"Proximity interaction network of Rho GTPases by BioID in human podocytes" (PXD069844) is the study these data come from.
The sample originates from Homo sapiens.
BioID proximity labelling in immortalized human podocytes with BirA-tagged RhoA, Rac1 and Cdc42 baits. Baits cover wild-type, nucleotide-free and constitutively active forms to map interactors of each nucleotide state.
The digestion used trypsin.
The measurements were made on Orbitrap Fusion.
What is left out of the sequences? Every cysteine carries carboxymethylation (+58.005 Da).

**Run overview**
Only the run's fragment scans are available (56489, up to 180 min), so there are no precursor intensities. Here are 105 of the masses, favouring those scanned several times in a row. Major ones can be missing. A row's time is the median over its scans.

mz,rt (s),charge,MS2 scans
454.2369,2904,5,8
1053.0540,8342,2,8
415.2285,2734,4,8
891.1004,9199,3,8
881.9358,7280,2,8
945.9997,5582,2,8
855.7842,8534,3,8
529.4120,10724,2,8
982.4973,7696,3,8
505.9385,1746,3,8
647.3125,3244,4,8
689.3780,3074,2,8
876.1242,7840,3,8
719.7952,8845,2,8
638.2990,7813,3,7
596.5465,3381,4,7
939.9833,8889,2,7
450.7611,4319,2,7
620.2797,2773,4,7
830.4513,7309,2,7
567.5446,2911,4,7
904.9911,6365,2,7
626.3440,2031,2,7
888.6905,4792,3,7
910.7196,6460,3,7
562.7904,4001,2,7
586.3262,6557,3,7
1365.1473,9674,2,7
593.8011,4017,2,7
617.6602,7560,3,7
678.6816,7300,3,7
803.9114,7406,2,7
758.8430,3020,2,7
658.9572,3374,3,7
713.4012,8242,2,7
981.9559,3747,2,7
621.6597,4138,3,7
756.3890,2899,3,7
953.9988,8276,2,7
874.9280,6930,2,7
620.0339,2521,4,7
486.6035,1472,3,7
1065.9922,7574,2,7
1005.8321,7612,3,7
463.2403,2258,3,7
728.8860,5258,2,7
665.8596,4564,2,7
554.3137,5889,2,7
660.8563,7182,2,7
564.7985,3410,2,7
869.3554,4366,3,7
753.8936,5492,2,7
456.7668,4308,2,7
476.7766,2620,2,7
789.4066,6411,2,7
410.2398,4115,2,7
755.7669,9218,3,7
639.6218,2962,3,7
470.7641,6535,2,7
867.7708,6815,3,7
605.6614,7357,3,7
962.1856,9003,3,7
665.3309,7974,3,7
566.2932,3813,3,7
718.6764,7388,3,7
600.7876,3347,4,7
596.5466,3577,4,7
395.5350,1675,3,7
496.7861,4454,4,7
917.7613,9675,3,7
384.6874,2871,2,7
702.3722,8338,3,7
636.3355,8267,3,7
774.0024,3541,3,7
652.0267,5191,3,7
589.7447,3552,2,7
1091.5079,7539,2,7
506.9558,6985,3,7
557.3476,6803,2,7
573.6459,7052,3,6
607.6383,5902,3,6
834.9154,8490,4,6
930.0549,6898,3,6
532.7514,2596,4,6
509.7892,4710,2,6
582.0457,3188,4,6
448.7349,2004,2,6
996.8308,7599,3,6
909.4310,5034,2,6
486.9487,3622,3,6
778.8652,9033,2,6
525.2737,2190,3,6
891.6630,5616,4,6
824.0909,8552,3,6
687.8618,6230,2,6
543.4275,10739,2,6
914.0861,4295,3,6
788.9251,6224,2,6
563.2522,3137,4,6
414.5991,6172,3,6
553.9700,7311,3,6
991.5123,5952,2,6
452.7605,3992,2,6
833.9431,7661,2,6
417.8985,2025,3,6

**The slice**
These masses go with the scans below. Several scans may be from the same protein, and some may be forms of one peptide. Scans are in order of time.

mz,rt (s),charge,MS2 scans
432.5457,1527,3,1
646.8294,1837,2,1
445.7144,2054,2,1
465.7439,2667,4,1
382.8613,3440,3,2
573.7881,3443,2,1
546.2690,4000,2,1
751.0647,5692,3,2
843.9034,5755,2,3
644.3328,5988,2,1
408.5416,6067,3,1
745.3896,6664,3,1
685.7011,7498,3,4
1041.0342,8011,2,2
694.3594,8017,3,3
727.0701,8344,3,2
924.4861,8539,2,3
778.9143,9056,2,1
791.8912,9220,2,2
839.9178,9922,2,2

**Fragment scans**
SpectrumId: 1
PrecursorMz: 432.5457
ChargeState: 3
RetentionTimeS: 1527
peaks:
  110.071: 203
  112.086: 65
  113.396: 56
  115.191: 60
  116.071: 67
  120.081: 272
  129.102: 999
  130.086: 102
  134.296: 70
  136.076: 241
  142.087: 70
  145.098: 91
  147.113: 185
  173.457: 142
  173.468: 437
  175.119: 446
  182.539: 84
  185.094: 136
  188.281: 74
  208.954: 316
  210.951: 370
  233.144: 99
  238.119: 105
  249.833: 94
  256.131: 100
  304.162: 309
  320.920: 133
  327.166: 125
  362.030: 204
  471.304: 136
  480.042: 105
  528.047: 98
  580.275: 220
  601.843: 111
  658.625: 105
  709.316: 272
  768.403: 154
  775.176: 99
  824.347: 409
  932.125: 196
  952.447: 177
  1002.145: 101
Top candidate: KNTKDEFEER (confidence 0.99)
Interpreted peaks: y1 = 175.12, y2 = 304.16, y4 = 580.28, y5 = 709.32, y6 = 824.35, y7 = 952.45, b3-NH3 = 327.17, imm(R-NH3) = 112.09, imm(F) = 120.08

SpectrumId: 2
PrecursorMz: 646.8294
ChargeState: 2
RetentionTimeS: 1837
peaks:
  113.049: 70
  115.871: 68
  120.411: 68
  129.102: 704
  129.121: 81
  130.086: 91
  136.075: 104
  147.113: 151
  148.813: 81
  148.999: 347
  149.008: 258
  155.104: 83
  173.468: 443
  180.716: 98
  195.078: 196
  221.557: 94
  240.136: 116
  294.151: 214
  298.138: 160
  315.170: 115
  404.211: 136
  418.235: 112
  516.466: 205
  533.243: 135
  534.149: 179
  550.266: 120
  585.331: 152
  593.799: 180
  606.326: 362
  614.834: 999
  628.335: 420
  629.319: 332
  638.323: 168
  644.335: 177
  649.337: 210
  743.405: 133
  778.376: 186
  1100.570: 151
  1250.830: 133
Top candidate: KADSLEVQQM[+15.9949]K (confidence 0.99)
Interpreted peaks: y1 = 147.11, y2 = 294.15, y4 = 550.27, y5 = 649.34, y6 = 778.38, b3 = 315.17, b6 = 644.34, b7 = 743.41, y1-H2O = 129.10, y1-NH3 = 130.09, y4-NH3 = 533.24, y10-CH4SO = 1100.57, b3-NH3 = 298.14, precursor-CH4SO^2+ = 614.83, precursor-NH3^2+ = 638.32

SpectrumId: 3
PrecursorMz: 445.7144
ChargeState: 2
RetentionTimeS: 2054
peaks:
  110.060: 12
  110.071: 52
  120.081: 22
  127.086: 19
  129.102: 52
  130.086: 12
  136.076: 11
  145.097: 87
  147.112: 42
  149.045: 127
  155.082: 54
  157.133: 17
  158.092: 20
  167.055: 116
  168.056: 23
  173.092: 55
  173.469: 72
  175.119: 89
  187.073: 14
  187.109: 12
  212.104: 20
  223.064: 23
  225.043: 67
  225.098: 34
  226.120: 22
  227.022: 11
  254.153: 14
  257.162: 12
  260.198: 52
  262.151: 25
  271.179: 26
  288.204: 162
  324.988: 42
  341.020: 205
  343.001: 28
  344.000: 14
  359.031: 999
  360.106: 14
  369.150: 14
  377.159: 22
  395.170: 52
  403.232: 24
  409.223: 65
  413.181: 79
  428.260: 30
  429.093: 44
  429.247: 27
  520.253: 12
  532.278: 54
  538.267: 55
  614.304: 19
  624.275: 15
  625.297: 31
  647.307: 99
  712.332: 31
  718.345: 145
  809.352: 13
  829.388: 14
Top candidate: ATADEDLR (confidence 0.99)
Interpreted peaks: y1 = 175.12, y2 = 288.20, y3 = 403.23, y4 = 532.28, y5 = 647.31, y6 = 718.35, b2 = 173.09, y1-NH3 = 158.09, y2-NH3 = 271.18, b2-H2O = 155.08, b3-H2O = 226.12, a2 = 145.10, int DED = 360.11

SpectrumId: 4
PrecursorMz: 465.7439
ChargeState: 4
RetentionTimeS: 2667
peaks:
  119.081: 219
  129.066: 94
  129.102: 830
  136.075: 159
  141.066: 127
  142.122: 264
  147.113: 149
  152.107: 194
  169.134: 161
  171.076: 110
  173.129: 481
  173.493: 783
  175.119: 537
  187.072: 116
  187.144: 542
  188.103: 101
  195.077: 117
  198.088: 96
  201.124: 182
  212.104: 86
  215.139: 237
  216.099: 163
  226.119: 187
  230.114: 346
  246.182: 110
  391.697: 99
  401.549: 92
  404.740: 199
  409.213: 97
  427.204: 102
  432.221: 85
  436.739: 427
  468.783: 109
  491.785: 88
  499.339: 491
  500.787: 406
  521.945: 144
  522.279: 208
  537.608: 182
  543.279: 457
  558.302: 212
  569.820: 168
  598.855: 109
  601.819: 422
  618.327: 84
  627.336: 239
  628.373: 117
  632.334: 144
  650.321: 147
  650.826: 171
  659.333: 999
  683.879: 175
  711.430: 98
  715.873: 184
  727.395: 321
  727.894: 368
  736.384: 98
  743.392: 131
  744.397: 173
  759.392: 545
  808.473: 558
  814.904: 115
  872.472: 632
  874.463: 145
Top candidate: LTQSLDSDKPM[+15.9949]EPVKR (confidence 0.99)
Interpreted peaks: y1 = 175.12, y4 = 499.34, y5 = 628.37, y7 = 872.47, y7^2+ = 436.74, y8^2+ = 500.79, y9^2+ = 558.30, y10^2+ = 601.82, y10^3+ = 401.55, y11^2+ = 659.33, y12^2+ = 715.87, y13^2+ = 759.39, b2 = 215.14, b10^2+ = 543.28, y7-CH4SO = 808.47, y7-CH4SO^2+ = 404.74, y8-H2O^2+ = 491.79, y10-CH4SO^2+ = 569.82, y11-CH4SO^2+ = 627.34, y11-H2O^2+ = 650.32, y11-NH3^2+ = 650.83, y12-CH4SO^2+ = 683.88, y13-CH4SO^2+ = 727.40, y14-NH3^2+ = 814.90, a2 = 187.14, int SL-CO = 173.13, int QS-CO = 188.10, int QS-H2O = 198.09, int SL = 201.12, int TQ-H2O = 212.10, int QS = 216.10, int TQ = 230.11, y13-CH4SO^2+ 13C = 727.89

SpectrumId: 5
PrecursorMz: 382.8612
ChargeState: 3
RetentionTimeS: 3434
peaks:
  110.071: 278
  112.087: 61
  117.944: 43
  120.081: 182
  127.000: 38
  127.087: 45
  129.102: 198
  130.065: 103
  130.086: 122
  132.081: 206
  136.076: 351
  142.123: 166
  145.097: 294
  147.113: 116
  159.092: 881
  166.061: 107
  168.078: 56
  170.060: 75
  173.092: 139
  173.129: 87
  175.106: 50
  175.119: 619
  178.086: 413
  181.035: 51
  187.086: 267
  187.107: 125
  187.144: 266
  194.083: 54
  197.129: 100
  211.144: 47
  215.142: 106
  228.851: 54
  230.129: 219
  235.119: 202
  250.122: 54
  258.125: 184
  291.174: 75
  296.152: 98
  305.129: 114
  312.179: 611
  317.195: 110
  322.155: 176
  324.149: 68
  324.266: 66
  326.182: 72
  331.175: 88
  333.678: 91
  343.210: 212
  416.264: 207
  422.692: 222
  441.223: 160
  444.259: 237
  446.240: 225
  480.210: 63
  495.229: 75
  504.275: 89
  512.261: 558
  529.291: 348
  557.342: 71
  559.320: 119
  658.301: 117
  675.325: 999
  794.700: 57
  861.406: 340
Top candidate: ITAWYAEHR (confidence 0.99)
Interpreted peaks: y1 = 175.12, y2 = 312.18, y3 = 441.22, y4 = 512.26, y5 = 675.33, y6 = 861.41, b2 = 215.14, y5-NH3 = 658.30, y6-NH3^2+ = 422.69, b2-H2O = 197.13, a2 = 187.14, int TA-CO = 145.10, int TA = 173.09, int AW-CO = 230.13, int AW = 258.13, imm(H) = 110.07, imm(R-NH3) = 112.09, imm(Y) = 136.08, imm(W) = 159.09

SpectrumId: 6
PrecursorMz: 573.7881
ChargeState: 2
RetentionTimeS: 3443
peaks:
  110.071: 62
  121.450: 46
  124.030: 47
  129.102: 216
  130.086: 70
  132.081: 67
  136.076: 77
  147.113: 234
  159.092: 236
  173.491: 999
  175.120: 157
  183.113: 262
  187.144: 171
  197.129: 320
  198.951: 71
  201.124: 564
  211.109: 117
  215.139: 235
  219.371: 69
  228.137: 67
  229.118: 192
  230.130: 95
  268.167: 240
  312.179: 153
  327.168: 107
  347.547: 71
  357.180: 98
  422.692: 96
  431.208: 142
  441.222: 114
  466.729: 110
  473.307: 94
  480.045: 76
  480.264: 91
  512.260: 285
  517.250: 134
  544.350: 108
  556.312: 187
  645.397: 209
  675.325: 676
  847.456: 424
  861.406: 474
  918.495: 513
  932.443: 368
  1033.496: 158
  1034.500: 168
Same neutral mass as scan 5, at another charge and at about the same time. Shared peaks include scan 5's b2, y1, y2, y3, y4, y5 and y6.
Top candidate: ITAWYAEHR (confidence 0.99)
Interpreted peaks: y1 = 175.12, y2 = 312.18, y3 = 441.22, y4 = 512.26, y5 = 675.33, y6 = 861.41, y6^2+ = 431.21, y7 = 932.44, y7^2+ = 466.73, y8 = 1033.50, y8^2+ = 517.25, b2 = 215.14, y6-NH3^2+ = 422.69, b2-H2O = 197.13, b3-H2O = 268.17, a2 = 187.14, imm(H) = 110.07, imm(Y) = 136.08, imm(W) = 159.09, y8 13C = 1034.50

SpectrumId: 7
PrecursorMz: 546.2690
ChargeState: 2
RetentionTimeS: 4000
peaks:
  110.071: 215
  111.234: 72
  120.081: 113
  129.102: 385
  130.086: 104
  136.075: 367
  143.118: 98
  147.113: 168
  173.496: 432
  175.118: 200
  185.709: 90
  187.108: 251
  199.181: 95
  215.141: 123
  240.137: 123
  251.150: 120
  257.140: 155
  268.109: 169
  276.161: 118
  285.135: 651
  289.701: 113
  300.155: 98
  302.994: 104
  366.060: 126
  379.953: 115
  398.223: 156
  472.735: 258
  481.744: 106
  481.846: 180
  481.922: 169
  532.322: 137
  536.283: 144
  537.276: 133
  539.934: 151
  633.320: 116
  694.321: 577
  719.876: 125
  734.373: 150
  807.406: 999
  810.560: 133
Top candidate: FHLCSVATR (confidence 0.99)
Interpreted peaks: y1 = 175.12, y2 = 276.16, y6 = 694.32, y7 = 807.41, y8^2+ = 472.74, b2 = 285.14, b3 = 398.22, a2 = 257.14, int SV = 187.11, int HL = 251.15, imm(H) = 110.07, imm(F) = 120.08

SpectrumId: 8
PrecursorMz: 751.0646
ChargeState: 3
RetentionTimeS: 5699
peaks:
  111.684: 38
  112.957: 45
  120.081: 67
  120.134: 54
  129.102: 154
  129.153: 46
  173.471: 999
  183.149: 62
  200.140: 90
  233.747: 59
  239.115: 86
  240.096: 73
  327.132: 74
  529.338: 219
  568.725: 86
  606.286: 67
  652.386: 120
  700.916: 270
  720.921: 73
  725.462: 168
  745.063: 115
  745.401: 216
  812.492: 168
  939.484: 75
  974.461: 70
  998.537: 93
Top candidate: QQSFCAKPPPSPLSPVPSVVK (confidence 0.90)
Interpreted peaks: y5 = 529.34, y7 = 725.46, y8 = 812.49, y13^2+ = 652.39, y14^2+ = 700.92, y1-H2O = 129.10, b2-H2O = 239.12, b2-NH3 = 240.10, b3-NH3 = 327.13, b11-H2O^2+ = 606.29, precursor-H2O^3+ = 745.06, int AK = 200.14, imm(F) = 120.08, precursor-H2O^3+ 13C = 745.40

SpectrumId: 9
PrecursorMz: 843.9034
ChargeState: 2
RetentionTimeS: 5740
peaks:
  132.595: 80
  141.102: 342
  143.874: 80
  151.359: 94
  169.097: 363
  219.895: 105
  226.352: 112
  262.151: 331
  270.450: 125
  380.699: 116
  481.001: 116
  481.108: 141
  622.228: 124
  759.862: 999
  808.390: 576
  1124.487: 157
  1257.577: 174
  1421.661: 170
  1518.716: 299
Top candidate: APPPSLTDCIGTVDSR (confidence 0.90)
Interpreted peaks: y2 = 262.15, y10 = 1124.49, y13 = 1421.66, y14 = 1518.72, y14^2+ = 759.86, y15^2+ = 808.39, b2 = 169.10, a2 = 141.10

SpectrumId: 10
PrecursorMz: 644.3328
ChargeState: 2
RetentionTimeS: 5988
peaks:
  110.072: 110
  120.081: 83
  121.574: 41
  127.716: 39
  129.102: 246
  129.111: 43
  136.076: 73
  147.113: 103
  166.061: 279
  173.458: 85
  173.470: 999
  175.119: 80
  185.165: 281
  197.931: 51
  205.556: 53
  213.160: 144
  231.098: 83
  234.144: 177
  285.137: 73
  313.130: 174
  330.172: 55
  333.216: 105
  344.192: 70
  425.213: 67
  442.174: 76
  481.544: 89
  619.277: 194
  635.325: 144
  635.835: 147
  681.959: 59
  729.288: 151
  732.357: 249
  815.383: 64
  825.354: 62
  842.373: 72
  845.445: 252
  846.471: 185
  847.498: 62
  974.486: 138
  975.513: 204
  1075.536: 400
Top candidate: [+27.9949]-HFEATDILVSK (confidence 0.85)
Interpreted peaks: y1 = 147.11, y2 = 234.14, y3 = 333.22, b1 = 166.06, b2 = 313.13, b3 = 442.17, b6 = 729.29, b7 = 842.37, y1-H2O = 129.10, a2 = 285.14, precursor-H2O^2+ = 635.33, imm(H) = 110.07, imm(F) = 120.08

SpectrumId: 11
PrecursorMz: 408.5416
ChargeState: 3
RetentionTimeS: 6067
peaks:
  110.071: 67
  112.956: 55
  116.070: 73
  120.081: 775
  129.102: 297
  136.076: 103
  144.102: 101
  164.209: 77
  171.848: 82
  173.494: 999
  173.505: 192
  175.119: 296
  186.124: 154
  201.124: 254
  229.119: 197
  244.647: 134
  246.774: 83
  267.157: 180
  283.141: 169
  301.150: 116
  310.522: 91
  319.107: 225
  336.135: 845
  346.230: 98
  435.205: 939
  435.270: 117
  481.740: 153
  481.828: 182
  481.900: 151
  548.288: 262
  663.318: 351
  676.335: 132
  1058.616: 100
Top candidate: GKDLFDLVCR (confidence 0.99)
Interpreted peaks: y1 = 175.12, y2 = 336.14, y3 = 435.21, y4 = 548.29, y5 = 663.32, b2 = 186.12, b3 = 301.15, b6 = 676.34, y2-NH3 = 319.11, b3-H2O = 283.14, int DL-CO = 201.12, int DL = 229.12, imm(F) = 120.08

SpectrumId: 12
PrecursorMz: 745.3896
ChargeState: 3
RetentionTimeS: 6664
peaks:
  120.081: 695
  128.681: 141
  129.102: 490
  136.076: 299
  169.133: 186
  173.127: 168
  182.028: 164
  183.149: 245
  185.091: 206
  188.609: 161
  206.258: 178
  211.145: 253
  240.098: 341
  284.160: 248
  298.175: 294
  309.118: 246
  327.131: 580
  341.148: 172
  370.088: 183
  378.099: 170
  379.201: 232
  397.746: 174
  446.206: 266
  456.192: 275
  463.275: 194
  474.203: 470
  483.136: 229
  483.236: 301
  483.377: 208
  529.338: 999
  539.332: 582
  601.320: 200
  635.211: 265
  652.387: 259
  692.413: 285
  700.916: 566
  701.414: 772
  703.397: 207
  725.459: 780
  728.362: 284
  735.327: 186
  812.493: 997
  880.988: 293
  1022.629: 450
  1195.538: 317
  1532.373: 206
Against scan 8, the neutral mass is about 17.03 Da lighter. Shared peaks include scan 8's y5, y7, y8, y13^2+ and y14^2+.
Top candidate: [-17.0265]-QQSFCAKPPPSPLSPVPSVVK (confidence 0.99)
Interpreted peaks: y3^2+ = 173.13, y5 = 529.34, y7 = 725.46, y8 = 812.49, y10 = 1022.63, y13^2+ = 652.39, y14^2+ = 700.92, y17^2+ = 880.99, b2 = 240.10, b3 = 327.13, b4 = 474.20, b5 = 635.21, y1-H2O = 129.10, y8-H2O^2+ = 397.75, b3-H2O = 309.12, b4-H2O = 456.19, a4 = 446.21, int PL-CO = 183.15, int PS = 185.09, int PL = 211.15, int SPV = 284.16, int SPL = 298.18, int PPPS = 379.20, imm(F) = 120.08, y14^2+ 13C = 701.41

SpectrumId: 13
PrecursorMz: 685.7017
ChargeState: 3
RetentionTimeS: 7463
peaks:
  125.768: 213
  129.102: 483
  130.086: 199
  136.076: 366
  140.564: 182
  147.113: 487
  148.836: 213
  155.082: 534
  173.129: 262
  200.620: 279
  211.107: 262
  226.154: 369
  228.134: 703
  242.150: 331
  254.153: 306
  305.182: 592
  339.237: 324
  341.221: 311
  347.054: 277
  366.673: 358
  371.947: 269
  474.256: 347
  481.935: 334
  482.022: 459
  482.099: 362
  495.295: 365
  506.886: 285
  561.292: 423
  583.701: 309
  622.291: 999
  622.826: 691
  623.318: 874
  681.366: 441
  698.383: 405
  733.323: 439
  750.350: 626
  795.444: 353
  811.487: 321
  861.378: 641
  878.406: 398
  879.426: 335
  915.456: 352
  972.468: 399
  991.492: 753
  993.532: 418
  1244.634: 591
Top candidate: LNLSGVNLPGVLQQGCVSAK (confidence 0.99)
Interpreted peaks: y1 = 147.11, y3 = 305.18, y6 = 622.29, y7 = 750.35, y8 = 878.41, y9 = 991.49, y12 = 1244.63, y12^2+ = 622.83, b2 = 228.13, b3 = 341.22, b7 = 698.38, y1-H2O = 129.10, y1-NH3 = 130.09, y7-NH3 = 733.32, y7-H2O^2+ = 366.67, y8-NH3 = 861.38, b2-NH3 = 211.11, b7-NH3 = 681.37, int PG = 155.08, int LQ = 242.15, int PGVLQ = 495.30

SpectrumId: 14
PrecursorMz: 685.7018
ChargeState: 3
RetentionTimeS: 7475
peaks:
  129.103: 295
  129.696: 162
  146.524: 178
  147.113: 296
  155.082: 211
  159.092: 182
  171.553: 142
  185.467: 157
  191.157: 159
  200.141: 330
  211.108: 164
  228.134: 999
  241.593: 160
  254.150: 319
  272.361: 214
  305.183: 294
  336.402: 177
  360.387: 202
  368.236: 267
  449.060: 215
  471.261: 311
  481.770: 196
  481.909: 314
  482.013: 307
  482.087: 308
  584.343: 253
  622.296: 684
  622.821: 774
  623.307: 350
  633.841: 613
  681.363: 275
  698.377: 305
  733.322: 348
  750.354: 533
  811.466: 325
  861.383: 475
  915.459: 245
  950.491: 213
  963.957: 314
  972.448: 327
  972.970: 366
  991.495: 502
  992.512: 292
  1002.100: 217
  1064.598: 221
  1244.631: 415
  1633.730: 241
The same precursor as scan 13 and at about the same time. Recurring here: that scan's b7, y1, y3, y6, y7, y9, y12 and y12^2+.
Top candidate: LNLSGVNLPGVLQQGCVSAK (confidence 0.90)
Interpreted peaks: y1 = 147.11, y3 = 305.18, y6 = 622.30, y7 = 750.35, y9 = 991.50, y12 = 1244.63, y12^2+ = 622.82, b2 = 228.13, b6 = 584.34, b7 = 698.38, b8 = 811.47, b11 = 1064.60, y1-H2O = 129.10, y7-NH3 = 733.32, y8-NH3 = 861.38, b2-NH3 = 211.11, b7-NH3 = 681.36, a2 = 200.14, int PG = 155.08, int PGV = 254.15

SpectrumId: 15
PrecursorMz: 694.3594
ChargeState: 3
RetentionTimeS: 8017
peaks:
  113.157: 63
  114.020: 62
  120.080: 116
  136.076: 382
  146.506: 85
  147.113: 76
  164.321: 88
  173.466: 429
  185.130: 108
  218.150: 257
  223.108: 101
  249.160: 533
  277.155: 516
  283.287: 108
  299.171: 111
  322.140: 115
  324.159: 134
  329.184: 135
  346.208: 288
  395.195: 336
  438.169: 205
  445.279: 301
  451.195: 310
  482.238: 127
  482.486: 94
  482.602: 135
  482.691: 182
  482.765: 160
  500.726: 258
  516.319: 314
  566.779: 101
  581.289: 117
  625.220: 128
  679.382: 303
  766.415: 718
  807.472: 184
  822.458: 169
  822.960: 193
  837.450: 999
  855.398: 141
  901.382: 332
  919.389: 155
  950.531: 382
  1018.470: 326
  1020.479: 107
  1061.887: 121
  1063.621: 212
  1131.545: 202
Top candidate: IYCPPEASVLLASYAVQAK (confidence 0.99)
Interpreted peaks: y1 = 147.11, y2 = 218.15, y3 = 346.21, y4 = 445.28, y5 = 516.32, y6 = 679.38, y7 = 766.42, y8 = 837.45, y9 = 950.53, y10 = 1063.62, y16^2+ = 822.46, b2 = 277.16, b3 = 438.17, b8 = 919.39, b9 = 1018.47, b10 = 1131.55, y3-NH3 = 329.18, b8-H2O = 901.38, a2 = 249.16, int LA = 185.13, int AVQ = 299.17, int ASY = 322.14, int PPE = 324.16, int PPEA = 395.20, imm(Y) = 136.08, y16^2+ 13C = 822.96

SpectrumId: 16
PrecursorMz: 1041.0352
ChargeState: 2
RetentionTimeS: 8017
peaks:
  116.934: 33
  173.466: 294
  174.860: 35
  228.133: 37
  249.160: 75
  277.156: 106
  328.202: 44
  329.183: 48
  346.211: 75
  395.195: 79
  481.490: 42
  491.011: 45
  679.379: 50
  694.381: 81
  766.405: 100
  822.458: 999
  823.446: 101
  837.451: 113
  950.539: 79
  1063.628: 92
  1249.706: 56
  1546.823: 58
The same neutral mass as scan 15, in a different charge state and at about the same time. Recurring here: that scan's b2, y3, y6, y7, y8, y9, y10 and y16^2+.
Top candidate: IYCPPEASVLLASYAVQAK (confidence 0.99)
Interpreted peaks: y3 = 346.21, y6 = 679.38, y7 = 766.41, y8 = 837.45, y9 = 950.54, y10 = 1063.63, y12 = 1249.71, y15 = 1546.82, y16^2+ = 822.46, b2 = 277.16, y3-H2O = 328.20, y3-NH3 = 329.18, a2 = 249.16, int PPEA = 395.20

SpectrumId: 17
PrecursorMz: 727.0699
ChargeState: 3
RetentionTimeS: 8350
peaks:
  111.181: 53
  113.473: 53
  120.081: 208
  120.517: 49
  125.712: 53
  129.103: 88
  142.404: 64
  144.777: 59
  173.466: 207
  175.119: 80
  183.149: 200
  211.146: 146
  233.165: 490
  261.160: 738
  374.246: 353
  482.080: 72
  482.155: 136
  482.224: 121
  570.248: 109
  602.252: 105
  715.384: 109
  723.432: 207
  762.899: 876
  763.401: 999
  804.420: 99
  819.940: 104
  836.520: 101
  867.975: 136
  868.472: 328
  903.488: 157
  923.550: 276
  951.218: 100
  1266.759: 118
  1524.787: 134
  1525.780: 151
Top candidate: LFLAPLPCTELSLGQHLLR (confidence 0.90)
Interpreted peaks: y1 = 175.12, y6 = 723.43, y7 = 836.52, y8 = 923.55, y13 = 1524.79, y13^2+ = 762.90, y15^2+ = 867.98, y16^2+ = 903.49, b2 = 261.16, b3 = 374.25, a2 = 233.17, int PL-CO = 183.15, int PL = 211.15, int PCTEL = 602.25, imm(F) = 120.08, y13^2+ 13C = 763.40, y13 13C = 1525.78

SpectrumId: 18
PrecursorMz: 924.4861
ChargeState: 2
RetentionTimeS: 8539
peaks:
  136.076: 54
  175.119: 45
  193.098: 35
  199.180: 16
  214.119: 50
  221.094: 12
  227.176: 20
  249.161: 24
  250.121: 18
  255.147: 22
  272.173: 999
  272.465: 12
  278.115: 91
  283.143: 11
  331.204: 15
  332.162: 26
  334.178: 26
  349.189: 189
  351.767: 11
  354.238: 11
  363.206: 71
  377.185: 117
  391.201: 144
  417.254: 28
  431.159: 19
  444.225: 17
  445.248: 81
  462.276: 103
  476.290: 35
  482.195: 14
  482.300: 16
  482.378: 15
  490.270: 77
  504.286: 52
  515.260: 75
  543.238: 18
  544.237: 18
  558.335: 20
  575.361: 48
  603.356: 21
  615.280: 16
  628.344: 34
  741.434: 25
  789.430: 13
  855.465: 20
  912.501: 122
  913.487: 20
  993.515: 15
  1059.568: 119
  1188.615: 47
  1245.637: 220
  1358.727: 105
Top candidate: VGGYILGEFGNLIAGDPR (confidence 0.99)
Interpreted peaks: y1 = 175.12, y2 = 272.17, y4 = 444.23, y5 = 515.26, y6 = 628.34, y7 = 741.43, y8 = 855.47, y9 = 912.50, y10 = 1059.57, y11 = 1188.62, y12 = 1245.64, y13 = 1358.73, b3 = 214.12, b4 = 377.19, b5 = 490.27, b6 = 603.36, b8 = 789.43, b10 = 993.52, y2-NH3 = 255.15, a4 = 349.19, a5 = 462.28, a6 = 575.36, int GY-CO = 193.10, int GY = 221.09, int IL = 227.18, int GGY = 278.12, int GYI = 334.18, int GGYI = 391.20, imm(Y) = 136.08

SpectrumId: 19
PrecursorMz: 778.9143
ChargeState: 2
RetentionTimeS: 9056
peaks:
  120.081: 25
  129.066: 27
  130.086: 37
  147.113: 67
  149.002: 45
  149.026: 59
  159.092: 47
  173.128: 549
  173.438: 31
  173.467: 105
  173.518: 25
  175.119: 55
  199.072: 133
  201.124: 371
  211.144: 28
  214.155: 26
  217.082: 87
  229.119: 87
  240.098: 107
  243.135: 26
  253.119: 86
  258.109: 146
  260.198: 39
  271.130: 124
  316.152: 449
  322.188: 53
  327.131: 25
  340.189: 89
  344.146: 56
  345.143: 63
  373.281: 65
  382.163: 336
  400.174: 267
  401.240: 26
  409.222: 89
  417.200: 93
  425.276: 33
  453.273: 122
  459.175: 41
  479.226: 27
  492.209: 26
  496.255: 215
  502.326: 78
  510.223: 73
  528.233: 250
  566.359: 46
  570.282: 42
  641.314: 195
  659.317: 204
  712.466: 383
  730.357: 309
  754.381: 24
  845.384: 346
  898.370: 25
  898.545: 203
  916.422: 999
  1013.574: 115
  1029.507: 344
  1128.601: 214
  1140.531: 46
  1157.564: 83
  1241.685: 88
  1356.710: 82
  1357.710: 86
Top candidate: SLDLDDWPVE[+14.0157]LIK (confidence 0.35)
Interpreted peaks: y1 = 147.11, y2 = 260.20, y3 = 373.28, y6 = 712.47, y7 = 898.55, y8 = 1013.57, y9 = 1128.60, y10 = 1241.69, y11 = 1356.71, b2 = 201.12, b3 = 316.15, b7 = 845.38, y1-NH3 = 130.09, a2 = 173.13, int PVE[+14.0157] = 340.19, int DLD = 344.15, int PVE[+14.0157]L = 453.27, int DLDD = 459.18, int PVE[+14.0157]LI = 566.36, imm(W) = 159.09, y11 13C = 1357.71

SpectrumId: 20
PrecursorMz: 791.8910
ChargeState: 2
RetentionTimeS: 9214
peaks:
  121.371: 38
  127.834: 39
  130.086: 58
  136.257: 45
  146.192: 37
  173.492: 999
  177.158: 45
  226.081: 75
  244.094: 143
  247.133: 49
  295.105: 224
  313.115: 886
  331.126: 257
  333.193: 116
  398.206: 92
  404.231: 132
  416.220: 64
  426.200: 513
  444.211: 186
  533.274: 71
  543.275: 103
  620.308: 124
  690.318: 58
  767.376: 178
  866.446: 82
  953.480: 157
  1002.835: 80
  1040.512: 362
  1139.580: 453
Top candidate: [+27.9949]-SQSIVSSVFSEAWK (confidence 0.85)
Interpreted peaks: y2 = 333.19, y3 = 404.23, y4 = 533.27, y5 = 620.31, y6 = 767.38, y7 = 866.45, y8 = 953.48, y9 = 1040.51, y10 = 1139.58, b2 = 244.09, b3 = 331.13, b4 = 444.21, b5 = 543.28, y1-NH3 = 130.09, b2-H2O = 226.08, b3-H2O = 313.12, b4-H2O = 426.20, a4 = 416.22

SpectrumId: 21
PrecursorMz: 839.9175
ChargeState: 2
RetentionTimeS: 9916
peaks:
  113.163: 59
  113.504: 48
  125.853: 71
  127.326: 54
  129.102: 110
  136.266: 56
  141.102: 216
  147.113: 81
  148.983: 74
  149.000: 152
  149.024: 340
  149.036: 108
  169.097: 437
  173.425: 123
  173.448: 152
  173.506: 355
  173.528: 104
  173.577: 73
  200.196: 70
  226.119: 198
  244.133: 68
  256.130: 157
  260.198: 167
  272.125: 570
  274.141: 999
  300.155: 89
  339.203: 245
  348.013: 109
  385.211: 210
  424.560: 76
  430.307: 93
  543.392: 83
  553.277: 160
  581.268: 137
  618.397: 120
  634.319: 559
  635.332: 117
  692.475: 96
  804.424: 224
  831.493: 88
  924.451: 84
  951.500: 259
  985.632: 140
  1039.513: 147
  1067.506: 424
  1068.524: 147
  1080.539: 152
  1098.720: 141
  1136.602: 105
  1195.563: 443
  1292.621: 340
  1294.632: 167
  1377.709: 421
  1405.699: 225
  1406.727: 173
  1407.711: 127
Top candidate: none found

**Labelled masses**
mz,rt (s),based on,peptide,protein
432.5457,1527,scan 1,KNTKDEFEER,EIF5B
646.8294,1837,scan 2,KADSLEVQQM[+15.9949]K,NF2
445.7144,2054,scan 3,ATADEDLR,AGAP1 (or a close relative)
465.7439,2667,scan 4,LTQSLDSDKPM[+15.9949]EPVKR,RAPH1
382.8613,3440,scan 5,ITAWYAEHR,NF2
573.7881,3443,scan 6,ITAWYAEHR,NF2
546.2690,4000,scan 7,FHLCSVATR,AP2A1
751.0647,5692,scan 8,QQSFCAKPPPSPLSPVPSVVK,RAPH1
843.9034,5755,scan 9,APPPSLTDCIGTVDSR,CHMP5
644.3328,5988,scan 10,[+27.9949]-HFEATDILVSK,EIF5B
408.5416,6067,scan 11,GKDLFDLVCR,NF2
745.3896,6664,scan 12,[-17.0265]-QQSFCAKPPPSPLSPVPSVVK,RAPH1
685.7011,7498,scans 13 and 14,LNLSGVNLPGVLQQGCVSAK,RAPH1
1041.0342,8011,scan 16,IYCPPEASVLLASYAVQAK,NF2
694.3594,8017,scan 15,IYCPPEASVLLASYAVQAK,NF2
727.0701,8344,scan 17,LFLAPLPCTELSLGQHLLR,AGAP1 (or a close relative)
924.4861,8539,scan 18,VGGYILGEFGNLIAGDPR,AP2A1 (or a close relative)
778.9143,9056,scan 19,SLDLDDWPVE[+14.0157]LIK (only a guess),"AGAP1, if the peptide is right"
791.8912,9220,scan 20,[+27.9949]-SQSIVSSVFSEAWK,RAPH1
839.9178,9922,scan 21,unassigned,-

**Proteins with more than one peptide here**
- Scans 1 and 10: 2 peptides of Eukaryotic translation initiation factor 5B (EIF5B, O60841). These scans cover residues 781-790 and 1175-1185 of its 1220 residues.
- Scans 2, 5, 6, 11, 15 and 16: 4 peptides of Merlin (NF2, P35240). These scans cover residues 43-52, 131-149, 188-196 and 312-322 of its 595 residues.
- Scans 3 and 17: 2 peptides of Arf-GAP with GTPase, ANK repeat and PH domain-containing protein 1 (AGAP1, Q9UPQ3). These scans cover residues 720-746 of its 857 residues. Each could also come from a close relative. Scan 19 may belong here too.
- Scans 4, 8, 12, 13, 14 and 20: 4 peptides of Ras-associated and pleckstrin homology domains-containing protein 1 (RAPH1, Q70E73). These scans cover residues 38-53, 569-582, 843-863 and 1030-1049 of its 1250 residues.
- Scans 7 and 18: 2 peptides of AP-2 complex subunit alpha-1 (AP2A1, O95782). These scans cover residues 499-516 and 530-538 of its 977 residues. 1 of the peptides could also come from a close relative.